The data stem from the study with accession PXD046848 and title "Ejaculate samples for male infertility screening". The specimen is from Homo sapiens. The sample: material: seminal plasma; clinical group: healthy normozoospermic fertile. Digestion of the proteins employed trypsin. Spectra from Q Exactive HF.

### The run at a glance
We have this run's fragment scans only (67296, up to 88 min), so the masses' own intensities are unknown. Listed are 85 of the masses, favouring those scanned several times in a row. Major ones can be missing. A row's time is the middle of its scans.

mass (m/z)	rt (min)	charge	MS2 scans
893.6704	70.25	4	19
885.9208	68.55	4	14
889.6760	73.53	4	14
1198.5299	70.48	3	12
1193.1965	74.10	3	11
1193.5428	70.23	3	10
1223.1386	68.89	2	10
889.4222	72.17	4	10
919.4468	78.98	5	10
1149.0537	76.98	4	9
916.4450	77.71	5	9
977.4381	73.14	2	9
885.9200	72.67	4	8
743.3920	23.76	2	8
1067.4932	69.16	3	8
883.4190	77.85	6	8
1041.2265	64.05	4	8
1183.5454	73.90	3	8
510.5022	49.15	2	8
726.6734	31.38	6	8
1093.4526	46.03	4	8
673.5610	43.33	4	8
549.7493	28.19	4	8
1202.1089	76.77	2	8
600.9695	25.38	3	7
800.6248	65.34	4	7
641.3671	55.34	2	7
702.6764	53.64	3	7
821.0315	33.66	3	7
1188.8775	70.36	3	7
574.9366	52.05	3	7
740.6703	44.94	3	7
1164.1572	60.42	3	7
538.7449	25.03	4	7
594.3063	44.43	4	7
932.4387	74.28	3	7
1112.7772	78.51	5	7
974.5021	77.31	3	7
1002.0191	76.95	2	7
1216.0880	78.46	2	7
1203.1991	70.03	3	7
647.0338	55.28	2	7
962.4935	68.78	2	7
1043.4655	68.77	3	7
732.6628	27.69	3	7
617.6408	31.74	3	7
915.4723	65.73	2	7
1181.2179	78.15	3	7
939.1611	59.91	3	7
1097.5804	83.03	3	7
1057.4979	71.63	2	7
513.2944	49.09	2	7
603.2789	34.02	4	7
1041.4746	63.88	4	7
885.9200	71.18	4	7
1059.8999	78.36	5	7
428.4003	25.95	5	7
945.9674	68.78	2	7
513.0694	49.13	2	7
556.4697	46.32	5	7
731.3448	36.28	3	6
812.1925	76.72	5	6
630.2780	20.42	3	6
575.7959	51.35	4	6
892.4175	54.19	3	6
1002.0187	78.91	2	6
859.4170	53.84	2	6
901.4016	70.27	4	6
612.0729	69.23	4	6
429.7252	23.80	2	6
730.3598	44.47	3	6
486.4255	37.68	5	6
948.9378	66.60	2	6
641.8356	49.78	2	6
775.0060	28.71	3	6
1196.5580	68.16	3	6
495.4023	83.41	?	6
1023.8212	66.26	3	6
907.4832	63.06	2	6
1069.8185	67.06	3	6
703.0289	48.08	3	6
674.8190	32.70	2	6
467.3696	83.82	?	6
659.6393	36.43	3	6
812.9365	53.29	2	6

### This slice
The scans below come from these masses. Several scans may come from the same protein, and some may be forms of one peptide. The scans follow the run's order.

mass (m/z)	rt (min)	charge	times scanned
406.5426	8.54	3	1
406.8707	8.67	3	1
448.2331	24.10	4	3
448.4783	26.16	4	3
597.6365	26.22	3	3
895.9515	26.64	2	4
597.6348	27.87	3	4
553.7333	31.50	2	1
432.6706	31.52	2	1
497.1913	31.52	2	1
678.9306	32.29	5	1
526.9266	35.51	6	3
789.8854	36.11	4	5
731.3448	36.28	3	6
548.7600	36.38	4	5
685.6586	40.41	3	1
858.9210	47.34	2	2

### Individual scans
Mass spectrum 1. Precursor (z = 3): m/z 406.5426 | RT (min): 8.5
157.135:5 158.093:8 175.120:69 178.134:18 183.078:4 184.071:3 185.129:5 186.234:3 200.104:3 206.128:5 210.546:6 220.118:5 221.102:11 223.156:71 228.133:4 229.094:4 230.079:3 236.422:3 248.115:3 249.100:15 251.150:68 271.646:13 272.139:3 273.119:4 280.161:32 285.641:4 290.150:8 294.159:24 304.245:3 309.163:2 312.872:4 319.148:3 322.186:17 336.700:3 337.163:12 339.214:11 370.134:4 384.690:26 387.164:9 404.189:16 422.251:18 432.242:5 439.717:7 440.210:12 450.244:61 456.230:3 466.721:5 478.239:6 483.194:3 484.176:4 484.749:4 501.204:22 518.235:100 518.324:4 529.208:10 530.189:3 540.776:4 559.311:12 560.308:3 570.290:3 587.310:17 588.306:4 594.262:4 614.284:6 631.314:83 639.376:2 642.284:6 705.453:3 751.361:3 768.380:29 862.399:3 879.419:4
Peak annotations:
175.120: y1
290.150: y2
404.189: y3
518.235: y4
631.314: y5
768.380: y6
384.690: y6²⁺
540.776: y9²⁺
251.150: b2
322.186: b3
450.244: b4
587.310: b5
294.159: b5²⁺
158.093: y1-NH3
272.139: y2-H2O
273.119: y2-NH3
387.164: y3-NH3
501.204: y4-NH3
614.284: y5-NH3
751.361: y6-NH3
879.419: y7-NH3
439.717: y7-H2O²⁺
440.210: y7-NH3²⁺
432.242: b4-H2O
285.641: b5-NH3²⁺
456.230: b8-NH3²⁺
223.156: a2
422.251: a4
559.311: a5
157.135: internal LA-CO
185.129: internal LA
200.104: internal AQ
228.133: internal LN
229.094: internal NN
230.079: internal ND
337.163: internal AQH
Sequences that fit:
- HLAQHLNNDR	0.99

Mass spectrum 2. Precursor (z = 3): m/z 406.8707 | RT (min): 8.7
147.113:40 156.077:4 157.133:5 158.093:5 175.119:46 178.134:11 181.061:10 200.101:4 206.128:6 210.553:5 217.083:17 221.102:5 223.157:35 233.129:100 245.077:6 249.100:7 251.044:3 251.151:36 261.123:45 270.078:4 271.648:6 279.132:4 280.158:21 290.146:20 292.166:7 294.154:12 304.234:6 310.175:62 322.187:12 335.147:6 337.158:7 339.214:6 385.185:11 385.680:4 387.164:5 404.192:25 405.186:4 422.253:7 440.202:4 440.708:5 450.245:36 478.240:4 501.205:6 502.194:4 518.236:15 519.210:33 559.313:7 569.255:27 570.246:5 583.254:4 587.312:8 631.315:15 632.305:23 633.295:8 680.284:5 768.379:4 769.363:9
Relative to scan 1, this peptide measures about 0.98 Da heavier. Shared peaks include that scan's b2, b3, b4, b5, b5²⁺, y1, y2 and y3. Moved by the same mass, divided by the ion's charge: scan 1's y4 to 519.210, y5 to 632.305, y6 to 769.363, y6²⁺ to 385.185.
Peak annotations:
175.119: y1
290.146: y2
404.192: y3
519.210: y4
632.305: y5
769.363: y6
385.185: y6²⁺
251.151: b2
322.187: b3
450.245: b4
587.312: b5
294.154: b5²⁺
158.093: y1-NH3
387.164: y3-NH3
501.205: y4-H2O
502.194: y4-NH3
440.202: y7-H2O²⁺
223.157: a2
422.253: a4
559.313: a5
Sequences that fit:
- HLAQHLN[Deamidated]NDR	0.95

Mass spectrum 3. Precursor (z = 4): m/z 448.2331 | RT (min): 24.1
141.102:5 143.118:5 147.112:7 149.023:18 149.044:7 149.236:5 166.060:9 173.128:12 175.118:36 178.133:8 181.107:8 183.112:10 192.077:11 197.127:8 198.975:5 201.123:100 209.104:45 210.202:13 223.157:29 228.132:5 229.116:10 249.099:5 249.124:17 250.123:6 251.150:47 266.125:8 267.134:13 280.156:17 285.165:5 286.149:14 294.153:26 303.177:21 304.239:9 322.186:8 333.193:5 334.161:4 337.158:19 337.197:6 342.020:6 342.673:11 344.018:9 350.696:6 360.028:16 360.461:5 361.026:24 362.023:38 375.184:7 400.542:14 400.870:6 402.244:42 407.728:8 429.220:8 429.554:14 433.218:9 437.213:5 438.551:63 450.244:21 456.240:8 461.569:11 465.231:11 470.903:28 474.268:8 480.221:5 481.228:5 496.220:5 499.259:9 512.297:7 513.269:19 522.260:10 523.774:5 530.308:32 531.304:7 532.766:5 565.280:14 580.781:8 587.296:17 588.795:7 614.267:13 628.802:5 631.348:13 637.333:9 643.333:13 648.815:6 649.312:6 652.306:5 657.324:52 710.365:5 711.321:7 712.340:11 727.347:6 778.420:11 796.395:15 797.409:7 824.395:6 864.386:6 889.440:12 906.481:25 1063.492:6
Against scan 1, this peptide measures about 572.30 Da heavier. The peaks in common include that scan's b2, b3, b4, b5 and b5²⁺.
Peak annotations:
267.134: y2
251.150: b2
322.186: b3
450.244: b4
587.296: b5
294.153: b5²⁺
350.696: b6²⁺
522.260: b9²⁺
400.542: b10³⁺
657.324: b11²⁺
438.551: b11³⁺
470.903: b12³⁺
249.124: y2-H2O
433.218: b4-NH3
797.409: b7-NH3
648.815: b11-NH3²⁺
223.157: a2
649.312: b11-NH3²⁺ 13C
Sequences that fit:
- HLAQHLNNDRNPLFT	0.99

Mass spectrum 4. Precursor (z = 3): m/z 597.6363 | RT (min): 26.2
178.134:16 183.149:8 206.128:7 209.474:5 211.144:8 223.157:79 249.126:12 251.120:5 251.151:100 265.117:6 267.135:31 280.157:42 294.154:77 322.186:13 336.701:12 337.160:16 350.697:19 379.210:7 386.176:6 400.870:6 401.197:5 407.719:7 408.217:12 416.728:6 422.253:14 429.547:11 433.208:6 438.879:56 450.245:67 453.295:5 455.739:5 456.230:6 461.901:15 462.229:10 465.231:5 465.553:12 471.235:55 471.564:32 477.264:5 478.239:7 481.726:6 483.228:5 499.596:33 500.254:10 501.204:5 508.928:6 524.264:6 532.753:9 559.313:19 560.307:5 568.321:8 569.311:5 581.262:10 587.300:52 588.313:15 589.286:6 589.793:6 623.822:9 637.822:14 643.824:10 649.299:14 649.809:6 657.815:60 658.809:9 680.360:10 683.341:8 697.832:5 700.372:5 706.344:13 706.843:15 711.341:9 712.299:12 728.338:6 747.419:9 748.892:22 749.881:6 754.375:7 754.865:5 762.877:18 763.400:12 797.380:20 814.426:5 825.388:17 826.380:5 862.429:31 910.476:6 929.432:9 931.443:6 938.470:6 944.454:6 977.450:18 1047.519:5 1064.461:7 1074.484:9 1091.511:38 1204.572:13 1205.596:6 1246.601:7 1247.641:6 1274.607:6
Compared with scan 3, this peptide measures about 0.98 Da heavier. The peaks in common include scan 3's b2, b3, b4, b5, b5²⁺, b6²⁺ and y2. Shifted by that mass, divided by the ion's charge: that scan's b11²⁺ to 657.815.
Peak annotations:
267.135: y2
477.264: y4
747.419: y6
862.429: y7
977.450: y8
1091.511: y9
1204.572: y10
251.151: b2
322.186: b3
450.245: b4
587.300: b5
294.154: b5²⁺
350.697: b6²⁺
814.426: b7
407.719: b7²⁺
465.231: b8²⁺
657.815: b11²⁺
706.344: b12²⁺
762.877: b13²⁺
249.126: y2-H2O
1074.484: y9-NH3
456.230: b8-H2O²⁺
649.299: b11-NH3²⁺
697.832: b12-NH3²⁺
754.375: b13-NH3²⁺
223.157: a2
183.149: internal PL-CO
211.144: internal PL
337.160: internal AQH
379.210: internal QHL
386.176: internal DRN
483.228: internal DRNP
501.204: internal NN[Deamidated]DR
706.843: b12²⁺ 13C
Sequences that fit:
- HLAQHLNN[Deamidated]DRNPLFT	0.98

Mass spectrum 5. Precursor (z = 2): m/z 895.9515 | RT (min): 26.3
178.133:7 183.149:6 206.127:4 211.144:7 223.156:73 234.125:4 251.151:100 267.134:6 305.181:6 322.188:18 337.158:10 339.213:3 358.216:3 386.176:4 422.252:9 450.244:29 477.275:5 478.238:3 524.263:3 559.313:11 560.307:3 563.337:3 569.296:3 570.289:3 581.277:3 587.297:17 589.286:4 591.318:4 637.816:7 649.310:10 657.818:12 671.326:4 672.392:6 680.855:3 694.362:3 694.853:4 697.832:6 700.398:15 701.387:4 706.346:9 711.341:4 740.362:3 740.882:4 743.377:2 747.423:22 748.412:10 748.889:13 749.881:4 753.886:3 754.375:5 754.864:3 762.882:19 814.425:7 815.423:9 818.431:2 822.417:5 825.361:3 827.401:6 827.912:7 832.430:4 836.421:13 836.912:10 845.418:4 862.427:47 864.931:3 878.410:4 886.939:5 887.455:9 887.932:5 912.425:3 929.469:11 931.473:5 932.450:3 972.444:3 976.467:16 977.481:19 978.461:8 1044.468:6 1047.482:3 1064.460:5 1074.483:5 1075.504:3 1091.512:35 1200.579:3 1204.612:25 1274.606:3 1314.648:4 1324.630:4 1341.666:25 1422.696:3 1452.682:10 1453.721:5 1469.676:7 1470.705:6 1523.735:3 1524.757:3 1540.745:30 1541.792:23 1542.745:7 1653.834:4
Same neutral mass as scan 4, at another charge and at about the same time. The peaks in common include scan 4's b11²⁺, b12²⁺, b13²⁺, y2, y4, y6, y7 and y9.
Peak annotations:
267.134: y2
477.275: y4
591.318: y5
747.423: y6
862.427: y7
977.481: y8
1091.512: y9
1204.612: y10
1341.666: y11
671.326: y11²⁺
1540.745: y13
1653.834: y14
251.151: b2
322.188: b3
450.244: b4
587.297: b5
700.398: b6
814.425: b7
929.469: b8
1044.468: b9
1200.579: b10
1314.648: b11
657.818: b11²⁺
706.346: b12²⁺
1524.757: b13
762.882: b13²⁺
836.421: b14²⁺
845.418: y7-NH3
1074.483: y9-NH3
1324.630: y11-NH3
1452.682: y12-NH3
1523.735: y13-NH3
818.431: y14-H2O²⁺
569.296: b5-H2O
570.289: b5-NH3
912.425: b8-NH3
649.310: b11-NH3²⁺
697.832: b12-NH3²⁺
753.886: b13-H2O²⁺
754.375: b13-NH3²⁺
827.401: b14-H2O²⁺
827.912: b14-NH3²⁺
223.156: a2
422.252: a4
559.313: a5
672.392: a6
886.939: parent-H2O²⁺
183.149: internal PL-CO
211.144: internal PL
358.216: internal PLF
386.176: internal DRN
Sequences that fit:
- HLAQHLNN[Deamidated]DRNPLFT	0.99

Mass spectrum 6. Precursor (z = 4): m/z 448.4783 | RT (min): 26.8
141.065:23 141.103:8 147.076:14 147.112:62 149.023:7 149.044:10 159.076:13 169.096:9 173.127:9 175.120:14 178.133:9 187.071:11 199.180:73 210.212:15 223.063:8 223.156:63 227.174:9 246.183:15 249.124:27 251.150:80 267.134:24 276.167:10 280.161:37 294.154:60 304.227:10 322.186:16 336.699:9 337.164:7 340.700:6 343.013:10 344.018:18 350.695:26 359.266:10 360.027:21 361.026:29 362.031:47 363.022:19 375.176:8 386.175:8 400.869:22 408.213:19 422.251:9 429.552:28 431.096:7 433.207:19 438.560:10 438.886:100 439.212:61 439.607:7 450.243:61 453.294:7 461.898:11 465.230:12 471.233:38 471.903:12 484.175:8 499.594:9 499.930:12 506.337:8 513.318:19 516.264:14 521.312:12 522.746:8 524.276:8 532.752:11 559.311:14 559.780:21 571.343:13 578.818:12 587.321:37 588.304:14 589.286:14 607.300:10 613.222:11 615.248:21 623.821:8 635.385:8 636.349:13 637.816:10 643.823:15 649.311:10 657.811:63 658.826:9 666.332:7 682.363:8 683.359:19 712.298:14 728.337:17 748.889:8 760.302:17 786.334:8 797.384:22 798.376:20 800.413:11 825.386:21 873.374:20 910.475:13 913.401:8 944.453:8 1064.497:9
Same neutral mass as scan 4, in a different charge state. A modification may sit on another residue here, which would move the fragments between the two sites. Recurring here: that scan's b2, b3, b4, b5²⁺, b6²⁺, b8²⁺, b11²⁺ and y2.
Peak annotations:
267.134: y2
251.150: b2
322.186: b3
450.243: b4
294.154: b5²⁺
350.695: b6²⁺
408.213: b7²⁺
465.230: b8²⁺
522.746: b9²⁺
400.869: b10³⁺
657.811: b11²⁺
438.886: b11³⁺
471.233: b12³⁺
249.124: y2-H2O
683.359: b6-NH3
798.376: b7-NH3
649.311: b11-NH3²⁺
223.156: a2
422.251: a4
337.164: internal AQH
386.175: internal NDR
Sequences that fit:
- HLAQHLN[Deamidated]NDRNPLFT	0.75
- HLAQHLNN[Deamidated]DRNPLFT	0.20
The fragments leave the site open.

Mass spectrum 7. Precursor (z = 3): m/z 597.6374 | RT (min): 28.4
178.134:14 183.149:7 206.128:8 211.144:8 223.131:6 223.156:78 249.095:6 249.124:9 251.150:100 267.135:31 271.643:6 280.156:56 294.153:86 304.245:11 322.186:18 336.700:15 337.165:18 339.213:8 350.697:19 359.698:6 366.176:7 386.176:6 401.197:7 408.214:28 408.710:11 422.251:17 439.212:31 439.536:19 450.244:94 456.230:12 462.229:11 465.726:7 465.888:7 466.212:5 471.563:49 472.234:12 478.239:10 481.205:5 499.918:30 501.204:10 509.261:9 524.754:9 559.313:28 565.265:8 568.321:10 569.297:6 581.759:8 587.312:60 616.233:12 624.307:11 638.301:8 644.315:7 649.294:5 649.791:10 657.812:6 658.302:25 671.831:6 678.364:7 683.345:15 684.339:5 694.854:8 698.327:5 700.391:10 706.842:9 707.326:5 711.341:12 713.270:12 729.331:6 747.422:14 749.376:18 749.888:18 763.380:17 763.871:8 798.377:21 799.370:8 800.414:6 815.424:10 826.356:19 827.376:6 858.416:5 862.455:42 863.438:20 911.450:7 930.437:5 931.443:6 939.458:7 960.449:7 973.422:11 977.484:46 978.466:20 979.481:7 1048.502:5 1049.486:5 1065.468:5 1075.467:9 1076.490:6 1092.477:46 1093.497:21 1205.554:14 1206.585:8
The same neutral mass as scan 5, in a different charge state, but 2 min later. The peaks in common include scan 5's b3, b4, b5, b6, b11²⁺, y2, y6 and y8.
Peak annotations:
267.135: y2
747.422: y6
862.455: y7
977.484: y8
251.150: b2
322.186: b3
450.244: b4
587.312: b5
294.153: b5²⁺
700.391: b6
350.697: b6²⁺
657.812: b11²⁺
249.124: y2-H2O
960.449: y8-NH3
569.297: b5-H2O
911.450: b8-H2O
456.230: b8-H2O²⁺
649.294: b11-NH3²⁺
223.156: a2
422.251: a4
559.313: a5
337.165: internal AQH
386.176: internal DRN
501.204: internal NN[Deamidated]DR
Sequences that fit:
- HLAQHLNN[Deamidated]DRNPLFT	0.60
- HLAQHLN[Deamidated]NDRNPLFT	0.25
- HLAQHLNNDRN[Deamidated]PLFT	0.05
The fragments leave the site open.

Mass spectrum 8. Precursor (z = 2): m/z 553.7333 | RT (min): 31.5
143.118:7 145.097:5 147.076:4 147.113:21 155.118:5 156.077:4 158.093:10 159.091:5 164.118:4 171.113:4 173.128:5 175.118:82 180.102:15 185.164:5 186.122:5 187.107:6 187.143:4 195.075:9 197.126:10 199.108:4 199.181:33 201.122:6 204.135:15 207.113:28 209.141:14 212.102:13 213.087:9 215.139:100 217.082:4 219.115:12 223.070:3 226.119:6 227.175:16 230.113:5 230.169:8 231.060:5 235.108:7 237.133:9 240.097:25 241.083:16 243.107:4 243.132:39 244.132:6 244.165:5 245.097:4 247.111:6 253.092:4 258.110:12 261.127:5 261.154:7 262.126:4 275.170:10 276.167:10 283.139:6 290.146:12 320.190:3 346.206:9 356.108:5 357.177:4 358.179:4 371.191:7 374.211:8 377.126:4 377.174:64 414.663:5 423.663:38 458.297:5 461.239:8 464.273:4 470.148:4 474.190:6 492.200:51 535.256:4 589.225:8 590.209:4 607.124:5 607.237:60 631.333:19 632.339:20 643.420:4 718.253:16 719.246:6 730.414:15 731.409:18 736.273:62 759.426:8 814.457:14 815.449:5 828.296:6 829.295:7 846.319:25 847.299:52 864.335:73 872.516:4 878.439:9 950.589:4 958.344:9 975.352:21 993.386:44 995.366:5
Peak annotations:
175.118: y1
290.146: y2
377.174: y3
492.200: y4
607.237: y5
736.273: y6
864.335: y7
993.386: y8
243.132: b2
371.191: b3
158.093: y1-NH3
474.190: y4-H2O
589.225: y5-H2O
590.209: y5-NH3
718.253: y6-H2O
719.246: y6-NH3
846.319: y7-H2O
847.299: y7-NH3
423.663: y7-H2O²⁺
975.352: y8-H2O
215.139: a2
230.113: internal EQ-CO
231.060: internal DD
240.097: internal EQ-H2O
258.110: internal EQ
Sequences that fit:
- IEQEDDSDR	0.99

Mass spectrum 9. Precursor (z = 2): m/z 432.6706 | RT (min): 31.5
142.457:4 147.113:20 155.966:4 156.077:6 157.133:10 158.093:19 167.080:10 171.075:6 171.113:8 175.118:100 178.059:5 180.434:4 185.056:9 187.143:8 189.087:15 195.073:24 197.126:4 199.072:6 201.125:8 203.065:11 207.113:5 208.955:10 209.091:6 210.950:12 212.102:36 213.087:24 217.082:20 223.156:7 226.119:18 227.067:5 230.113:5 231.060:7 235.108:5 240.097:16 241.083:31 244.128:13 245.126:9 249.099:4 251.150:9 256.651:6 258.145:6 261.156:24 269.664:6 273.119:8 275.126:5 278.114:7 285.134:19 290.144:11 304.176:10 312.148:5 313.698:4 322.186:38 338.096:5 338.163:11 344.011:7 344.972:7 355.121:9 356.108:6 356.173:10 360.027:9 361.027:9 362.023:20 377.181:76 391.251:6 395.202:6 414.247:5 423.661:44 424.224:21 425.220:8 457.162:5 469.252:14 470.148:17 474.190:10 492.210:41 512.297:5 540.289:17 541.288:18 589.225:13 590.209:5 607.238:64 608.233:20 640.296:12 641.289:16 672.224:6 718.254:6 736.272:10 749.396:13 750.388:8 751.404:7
Compared with scan 8, this peptide measures about 242.13 Da lighter. Recurring here: scan 8's y1, y2, y3, y4, y5 and y6.
Peak annotations:
175.118: y1
290.144: y2
377.181: y3
492.210: y4
607.238: y5
736.272: y6
158.093: y1-NH3
273.119: y2-NH3
474.190: y4-H2O
589.225: y5-H2O
590.209: y5-NH3
718.254: y6-H2O
240.097: b2-H2O
241.083: b2-NH3
355.121: b3-H2O
356.108: b3-NH3
470.148: b4-H2O
672.224: b6-H2O
230.113: a2
423.661: parent-H2O²⁺
Sequences that fit:
- QEDDSDR	0.99

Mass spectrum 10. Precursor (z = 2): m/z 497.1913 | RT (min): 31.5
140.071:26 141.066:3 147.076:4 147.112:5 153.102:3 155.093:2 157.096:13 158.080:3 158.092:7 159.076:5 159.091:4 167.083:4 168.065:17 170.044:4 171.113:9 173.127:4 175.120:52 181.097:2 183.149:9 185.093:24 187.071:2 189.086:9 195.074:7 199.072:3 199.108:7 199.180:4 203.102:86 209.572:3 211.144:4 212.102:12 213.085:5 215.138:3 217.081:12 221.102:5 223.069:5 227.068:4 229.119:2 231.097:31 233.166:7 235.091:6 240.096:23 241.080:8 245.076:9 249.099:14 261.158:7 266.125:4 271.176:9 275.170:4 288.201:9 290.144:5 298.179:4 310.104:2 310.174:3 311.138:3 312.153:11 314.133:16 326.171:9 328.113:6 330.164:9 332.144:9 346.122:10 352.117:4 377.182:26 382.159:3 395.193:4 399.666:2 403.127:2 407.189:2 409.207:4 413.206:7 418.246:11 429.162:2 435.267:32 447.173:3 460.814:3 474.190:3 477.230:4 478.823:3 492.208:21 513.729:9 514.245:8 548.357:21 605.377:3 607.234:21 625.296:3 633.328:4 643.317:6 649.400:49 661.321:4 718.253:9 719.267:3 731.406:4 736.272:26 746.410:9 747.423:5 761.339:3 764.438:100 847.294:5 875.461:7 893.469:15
Relative to scan 8, this peptide measures about 113.08 Da lighter. Shared peaks include scan 8's y1, y2, y3, y4, y5 and y6.
Peak annotations:
175.120: y1
290.144: y2
377.182: y3
492.208: y4
607.234: y5
736.272: y6
158.092: y1-NH3
474.190: y4-H2O
718.253: y6-H2O
847.294: y7-NH3
240.096: b2-H2O
241.080: b2-NH3
Sequences that fit:
- EQEDDSDR	0.99

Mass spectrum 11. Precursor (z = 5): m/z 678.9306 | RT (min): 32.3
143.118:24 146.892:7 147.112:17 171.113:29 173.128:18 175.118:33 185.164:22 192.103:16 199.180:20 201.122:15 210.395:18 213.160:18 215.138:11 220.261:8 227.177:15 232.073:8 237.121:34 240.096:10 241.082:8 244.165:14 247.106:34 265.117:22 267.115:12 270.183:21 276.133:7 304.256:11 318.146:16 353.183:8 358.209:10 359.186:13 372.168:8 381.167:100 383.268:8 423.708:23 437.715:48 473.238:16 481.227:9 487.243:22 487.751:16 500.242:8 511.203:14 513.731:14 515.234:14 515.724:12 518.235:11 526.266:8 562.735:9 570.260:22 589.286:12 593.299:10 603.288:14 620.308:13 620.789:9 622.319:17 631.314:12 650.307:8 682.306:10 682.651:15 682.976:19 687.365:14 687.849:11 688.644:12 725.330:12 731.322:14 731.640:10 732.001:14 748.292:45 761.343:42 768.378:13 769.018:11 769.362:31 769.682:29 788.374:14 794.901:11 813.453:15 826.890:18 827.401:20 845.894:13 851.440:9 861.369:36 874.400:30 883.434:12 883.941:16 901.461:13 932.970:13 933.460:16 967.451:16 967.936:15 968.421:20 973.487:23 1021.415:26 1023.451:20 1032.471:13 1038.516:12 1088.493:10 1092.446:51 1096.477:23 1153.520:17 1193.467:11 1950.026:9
Relative to scan 1, the neutral mass is about 2173.01 Da heavier. Shared peaks include that scan's y1, y4, y5 and y6.
Peak annotations:
175.118: y1
518.235: y4
631.314: y5
768.378: y6
967.451: y8
687.365: y11²⁺
788.374: y13²⁺
845.894: y14²⁺
967.936: y16²⁺
1096.477: y18²⁺
731.322: y18³⁺
769.018: y19³⁺
267.115: b6²⁺
761.343: b8
381.167: b8²⁺
874.400: b9
437.715: b9²⁺
973.487: b10
487.243: b10²⁺
725.330: b20³⁺
1023.451: y17-NH3²⁺
372.168: b8-H2O²⁺
Sequences that fit:
- HGSHGGLDIVIIEQEDDSDRHLAQHLNNDR	0.99

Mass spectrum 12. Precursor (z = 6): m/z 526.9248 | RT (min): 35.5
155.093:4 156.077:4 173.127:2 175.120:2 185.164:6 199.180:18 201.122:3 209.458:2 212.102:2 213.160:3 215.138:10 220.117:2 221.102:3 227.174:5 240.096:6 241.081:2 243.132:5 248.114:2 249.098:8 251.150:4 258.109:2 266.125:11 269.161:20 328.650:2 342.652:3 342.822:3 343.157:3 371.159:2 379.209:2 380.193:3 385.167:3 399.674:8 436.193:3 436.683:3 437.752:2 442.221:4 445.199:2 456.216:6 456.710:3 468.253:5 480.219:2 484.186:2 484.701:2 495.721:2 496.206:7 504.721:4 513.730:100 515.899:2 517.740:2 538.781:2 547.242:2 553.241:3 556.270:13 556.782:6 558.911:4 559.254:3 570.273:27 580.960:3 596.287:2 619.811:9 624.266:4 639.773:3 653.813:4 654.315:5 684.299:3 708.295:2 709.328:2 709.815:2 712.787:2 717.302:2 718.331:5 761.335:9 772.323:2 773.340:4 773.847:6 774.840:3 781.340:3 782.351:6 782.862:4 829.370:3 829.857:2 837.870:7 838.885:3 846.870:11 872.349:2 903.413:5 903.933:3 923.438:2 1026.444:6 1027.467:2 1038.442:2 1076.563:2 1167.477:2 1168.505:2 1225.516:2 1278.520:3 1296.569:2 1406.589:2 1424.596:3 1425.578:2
Peak annotations:
269.161: y2
468.253: y4
437.752: y7²⁺
1076.563: y9
538.781: y9²⁺
596.287: y10²⁺
653.813: y11²⁺
718.331: y12²⁺
782.351: y13²⁺
846.870: y14²⁺
903.413: y15²⁺
266.125: b2
547.242: b5
684.299: b6
342.652: b6²⁺
371.159: b7²⁺
399.674: b8²⁺
456.216: b9²⁺
1026.444: b10
513.730: b10²⁺
342.822: b10³⁺
570.273: b11²⁺
619.811: b12²⁺
251.150: y2-H2O
379.209: y3-H2O
380.193: y3-NH3
709.328: y12-H2O²⁺
709.815: y12-NH3²⁺
773.340: y13-H2O²⁺
773.847: y13-NH3²⁺
837.870: y14-H2O²⁺
248.114: b2-H2O
249.098: b2-NH3
385.167: b3-H2O
504.721: b10-H2O²⁺
185.164: internal IV-CO
199.180: internal II-CO
213.160: internal IV
215.138: internal IE-CO
227.174: internal II
240.096: internal EQ-H2O
243.132: internal IE
258.109: internal EQ
343.157: b10³⁺ 13C
654.315: y11²⁺ 13C
Sequences that fit:
- HQHGSHGGLDIVIIEQEDDSDRHLAQHL	0.99

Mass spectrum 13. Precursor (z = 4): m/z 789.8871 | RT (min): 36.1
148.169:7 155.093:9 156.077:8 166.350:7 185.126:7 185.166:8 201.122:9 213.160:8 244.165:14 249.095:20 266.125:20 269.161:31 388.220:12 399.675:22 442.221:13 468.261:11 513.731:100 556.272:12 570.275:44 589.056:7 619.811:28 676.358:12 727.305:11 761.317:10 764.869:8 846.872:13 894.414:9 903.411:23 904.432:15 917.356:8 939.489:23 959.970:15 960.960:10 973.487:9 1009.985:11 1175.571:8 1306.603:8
Same neutral mass as scan 12, at another charge. Recurring here: scan 12's b8²⁺, b10²⁺, b11²⁺, b12²⁺, y2, y4, y14²⁺ and y15²⁺.
Peak annotations:
269.161: y2
468.261: y4
1306.603: y11
846.872: y14²⁺
903.411: y15²⁺
959.970: y16²⁺
266.125: b2
399.675: b8²⁺
513.731: b10²⁺
570.275: b11²⁺
619.811: b12²⁺
676.358: b13²⁺
249.095: b2-NH3
894.414: b9-NH3
185.166: internal IV-CO
213.160: internal IV
Sequences that fit:
- HQHGSHGGLDIVIIEQEDDSDRHLAQHL	0.90

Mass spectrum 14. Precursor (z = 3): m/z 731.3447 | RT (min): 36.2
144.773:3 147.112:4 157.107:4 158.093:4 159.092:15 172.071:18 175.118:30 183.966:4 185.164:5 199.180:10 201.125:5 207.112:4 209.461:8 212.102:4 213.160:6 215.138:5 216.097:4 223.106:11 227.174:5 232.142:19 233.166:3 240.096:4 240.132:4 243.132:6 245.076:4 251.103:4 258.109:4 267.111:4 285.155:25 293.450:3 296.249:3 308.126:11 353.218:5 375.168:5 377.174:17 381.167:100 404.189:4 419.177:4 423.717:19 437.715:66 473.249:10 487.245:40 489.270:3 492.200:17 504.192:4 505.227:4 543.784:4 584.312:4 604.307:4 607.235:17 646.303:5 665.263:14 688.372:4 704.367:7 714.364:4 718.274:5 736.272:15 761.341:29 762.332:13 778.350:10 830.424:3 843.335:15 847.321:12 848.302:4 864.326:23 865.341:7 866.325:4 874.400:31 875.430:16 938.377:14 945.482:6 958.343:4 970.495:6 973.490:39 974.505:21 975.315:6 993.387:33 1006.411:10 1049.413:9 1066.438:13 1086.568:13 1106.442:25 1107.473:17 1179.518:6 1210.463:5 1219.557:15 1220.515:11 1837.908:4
Relative to scan 8, the neutral mass is about 1085.56 Da heavier. The peaks in common include that scan's y1, y3, y4, y5, y6, y7 and y8.
Peak annotations:
175.118: y1
377.174: y3
492.200: y4
607.235: y5
736.272: y6
864.326: y7
993.387: y8
1106.442: y9
1219.557: y10
830.424: y14²⁺
419.177: b4
267.111: b6²⁺
646.303: b7
761.341: b8
381.167: b8²⁺
874.400: b9
437.715: b9²⁺
973.490: b10
487.245: b10²⁺
1086.568: b11
543.784: b11²⁺
157.107: y1-H2O
158.093: y1-NH3
718.274: y6-H2O
847.321: y7-NH3
258.109: b6-H2O²⁺
945.482: a10
185.164: internal IV-CO
199.180: internal II-CO
213.160: internal IV
215.138: internal IE-CO
227.174: internal II
243.132: internal IE
245.076: internal ED
Sequences that fit:
- HGSHGGLDIVIIEQEDDSDR	0.99

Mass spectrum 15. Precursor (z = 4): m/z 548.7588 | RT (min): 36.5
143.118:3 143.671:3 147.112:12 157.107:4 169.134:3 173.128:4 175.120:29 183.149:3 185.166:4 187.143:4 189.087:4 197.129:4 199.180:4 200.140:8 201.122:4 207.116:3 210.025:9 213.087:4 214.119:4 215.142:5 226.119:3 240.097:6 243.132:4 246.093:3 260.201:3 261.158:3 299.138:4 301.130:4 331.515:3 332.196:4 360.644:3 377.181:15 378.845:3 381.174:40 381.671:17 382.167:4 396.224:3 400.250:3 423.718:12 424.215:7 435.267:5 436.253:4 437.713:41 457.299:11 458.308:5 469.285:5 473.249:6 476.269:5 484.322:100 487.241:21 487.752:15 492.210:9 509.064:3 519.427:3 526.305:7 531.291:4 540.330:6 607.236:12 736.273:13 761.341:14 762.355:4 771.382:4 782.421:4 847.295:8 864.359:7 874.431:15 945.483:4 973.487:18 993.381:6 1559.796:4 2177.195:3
The same neutral mass as scan 14, in a different charge state and at about the same time. Recurring here: scan 14's b10, b10²⁺, y1, y3, y4, y5, y6 and y8.
Peak annotations:
175.120: y1
377.181: y3
492.210: y4
607.236: y5
736.273: y6
993.381: y8
761.341: b8
381.174: b8²⁺
874.431: b9
437.713: b9²⁺
973.487: b10
487.241: b10²⁺
847.295: y7-NH3
Sequences that fit:
- HGSHGGLDIVIIEQEDDSDR	0.90

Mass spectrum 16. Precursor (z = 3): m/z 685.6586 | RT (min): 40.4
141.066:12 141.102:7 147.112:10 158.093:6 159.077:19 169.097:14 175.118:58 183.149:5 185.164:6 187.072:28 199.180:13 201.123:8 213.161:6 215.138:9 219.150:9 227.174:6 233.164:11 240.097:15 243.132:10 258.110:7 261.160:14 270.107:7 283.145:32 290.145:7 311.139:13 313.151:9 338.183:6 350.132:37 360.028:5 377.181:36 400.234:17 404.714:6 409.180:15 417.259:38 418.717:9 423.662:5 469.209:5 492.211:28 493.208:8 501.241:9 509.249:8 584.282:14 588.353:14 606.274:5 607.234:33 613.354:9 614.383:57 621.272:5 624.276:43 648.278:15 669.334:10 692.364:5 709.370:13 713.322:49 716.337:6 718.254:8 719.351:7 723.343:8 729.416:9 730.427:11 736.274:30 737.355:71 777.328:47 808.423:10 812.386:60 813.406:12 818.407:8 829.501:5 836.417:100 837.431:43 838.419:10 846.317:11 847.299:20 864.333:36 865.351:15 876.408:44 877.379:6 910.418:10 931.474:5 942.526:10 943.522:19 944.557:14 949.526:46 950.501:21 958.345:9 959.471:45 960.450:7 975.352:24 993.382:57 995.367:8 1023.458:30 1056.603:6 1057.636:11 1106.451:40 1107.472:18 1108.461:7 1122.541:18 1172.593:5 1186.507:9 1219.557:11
Relative to scan 15, this peptide measures about 137.05 Da lighter. Shared peaks include that scan's y1, y3, y4, y5, y6 and y8. Moved by the same mass, divided by the ion's charge: scan 15's b8 to 624.276 (b7 here), b10 to 836.417 (b9 here), b10²⁺ to 418.717 (b9²⁺ here).
Peak annotations:
175.118: y1
290.145: y2
377.181: y3
492.211: y4
607.234: y5
736.274: y6
864.333: y7
993.382: y8
1106.451: y9
1219.557: y10
509.249: b6
624.276: b7
737.355: b8
836.417: b9
418.717: b9²⁺
949.526: b10
158.093: y1-NH3
718.254: y6-H2O
846.317: y7-H2O
847.299: y7-NH3
423.662: y7-H2O²⁺
975.352: y8-H2O
606.274: b7-H2O
719.351: b8-H2O
818.407: b9-H2O
Sequences that fit:
- GSHGGLDIVIIEQEDDSDR	0.99

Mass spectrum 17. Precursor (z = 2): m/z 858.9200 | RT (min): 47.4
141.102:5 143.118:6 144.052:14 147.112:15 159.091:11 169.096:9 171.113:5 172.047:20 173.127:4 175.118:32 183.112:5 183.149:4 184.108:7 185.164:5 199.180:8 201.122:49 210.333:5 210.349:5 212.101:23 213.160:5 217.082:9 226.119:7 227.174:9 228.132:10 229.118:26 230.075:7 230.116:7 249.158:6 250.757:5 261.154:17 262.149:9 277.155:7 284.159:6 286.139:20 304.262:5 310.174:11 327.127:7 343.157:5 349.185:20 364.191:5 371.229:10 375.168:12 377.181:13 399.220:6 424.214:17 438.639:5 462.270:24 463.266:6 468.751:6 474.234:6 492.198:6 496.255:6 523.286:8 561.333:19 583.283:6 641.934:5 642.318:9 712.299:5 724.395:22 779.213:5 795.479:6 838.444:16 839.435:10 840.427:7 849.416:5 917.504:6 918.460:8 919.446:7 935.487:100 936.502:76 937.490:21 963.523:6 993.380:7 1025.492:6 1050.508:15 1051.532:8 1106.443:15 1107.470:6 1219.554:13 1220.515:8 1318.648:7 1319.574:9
Compared with scan 16, this peptide measures about 338.13 Da lighter. The peaks in common include that scan's y1, y3, y8, y9 and y10. Shifted by that mass: that scan's b7 to 286.139 (b3 here), b8 to 399.220 (b4 here).
Peak annotations:
175.118: y1
377.181: y3
492.198: y4
993.380: y8
1106.443: y9
1219.554: y10
171.113: b2
286.139: b3
399.220: b4
143.118: a2
371.229: a4
Sequences that fit:
- GLDIVIIEQEDDSDR	0.90

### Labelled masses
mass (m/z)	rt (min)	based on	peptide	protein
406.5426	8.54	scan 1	HLAQHLNNDR	SEMG1
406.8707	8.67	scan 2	HLAQHLN[Deamidated]NDR	SEMG1
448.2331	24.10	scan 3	HLAQHLNNDRNPLFT	SEMG1
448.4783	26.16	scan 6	HLAQHLN[Deamidated]NDRNPLFT (site uncertain)	SEMG1
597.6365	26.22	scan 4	HLAQHLNN[Deamidated]DRNPLFT	SEMG1
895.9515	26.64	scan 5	HLAQHLNN[Deamidated]DRNPLFT	SEMG1
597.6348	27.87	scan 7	HLAQHLNN[Deamidated]DRNPLFT (site uncertain)	SEMG1
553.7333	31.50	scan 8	IEQEDDSDR	SEMG1
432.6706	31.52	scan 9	QEDDSDR	SEMG1
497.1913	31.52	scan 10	EQEDDSDR	SEMG1
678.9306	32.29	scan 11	HGSHGGLDIVIIEQEDDSDRHLAQHLNNDR	SEMG1
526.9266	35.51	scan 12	HQHGSHGGLDIVIIEQEDDSDRHLAQHL	SEMG1
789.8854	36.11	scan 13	HQHGSHGGLDIVIIEQEDDSDRHLAQHL	SEMG1
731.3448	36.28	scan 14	HGSHGGLDIVIIEQEDDSDR	SEMG1
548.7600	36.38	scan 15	HGSHGGLDIVIIEQEDDSDR	SEMG1
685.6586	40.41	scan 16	GSHGGLDIVIIEQEDDSDR	SEMG1
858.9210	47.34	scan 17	GLDIVIIEQEDDSDR	SEMG1

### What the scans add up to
- Scans 1, 2, 3, 4, 5, 6, 7, 8, 9, 10, 11, 12, 13, 14, 15, 16 and 17: 10 peptides of Semenogelin-1 (SEMG1, P04279). These scans cover residues 426-462 of its 462 residues.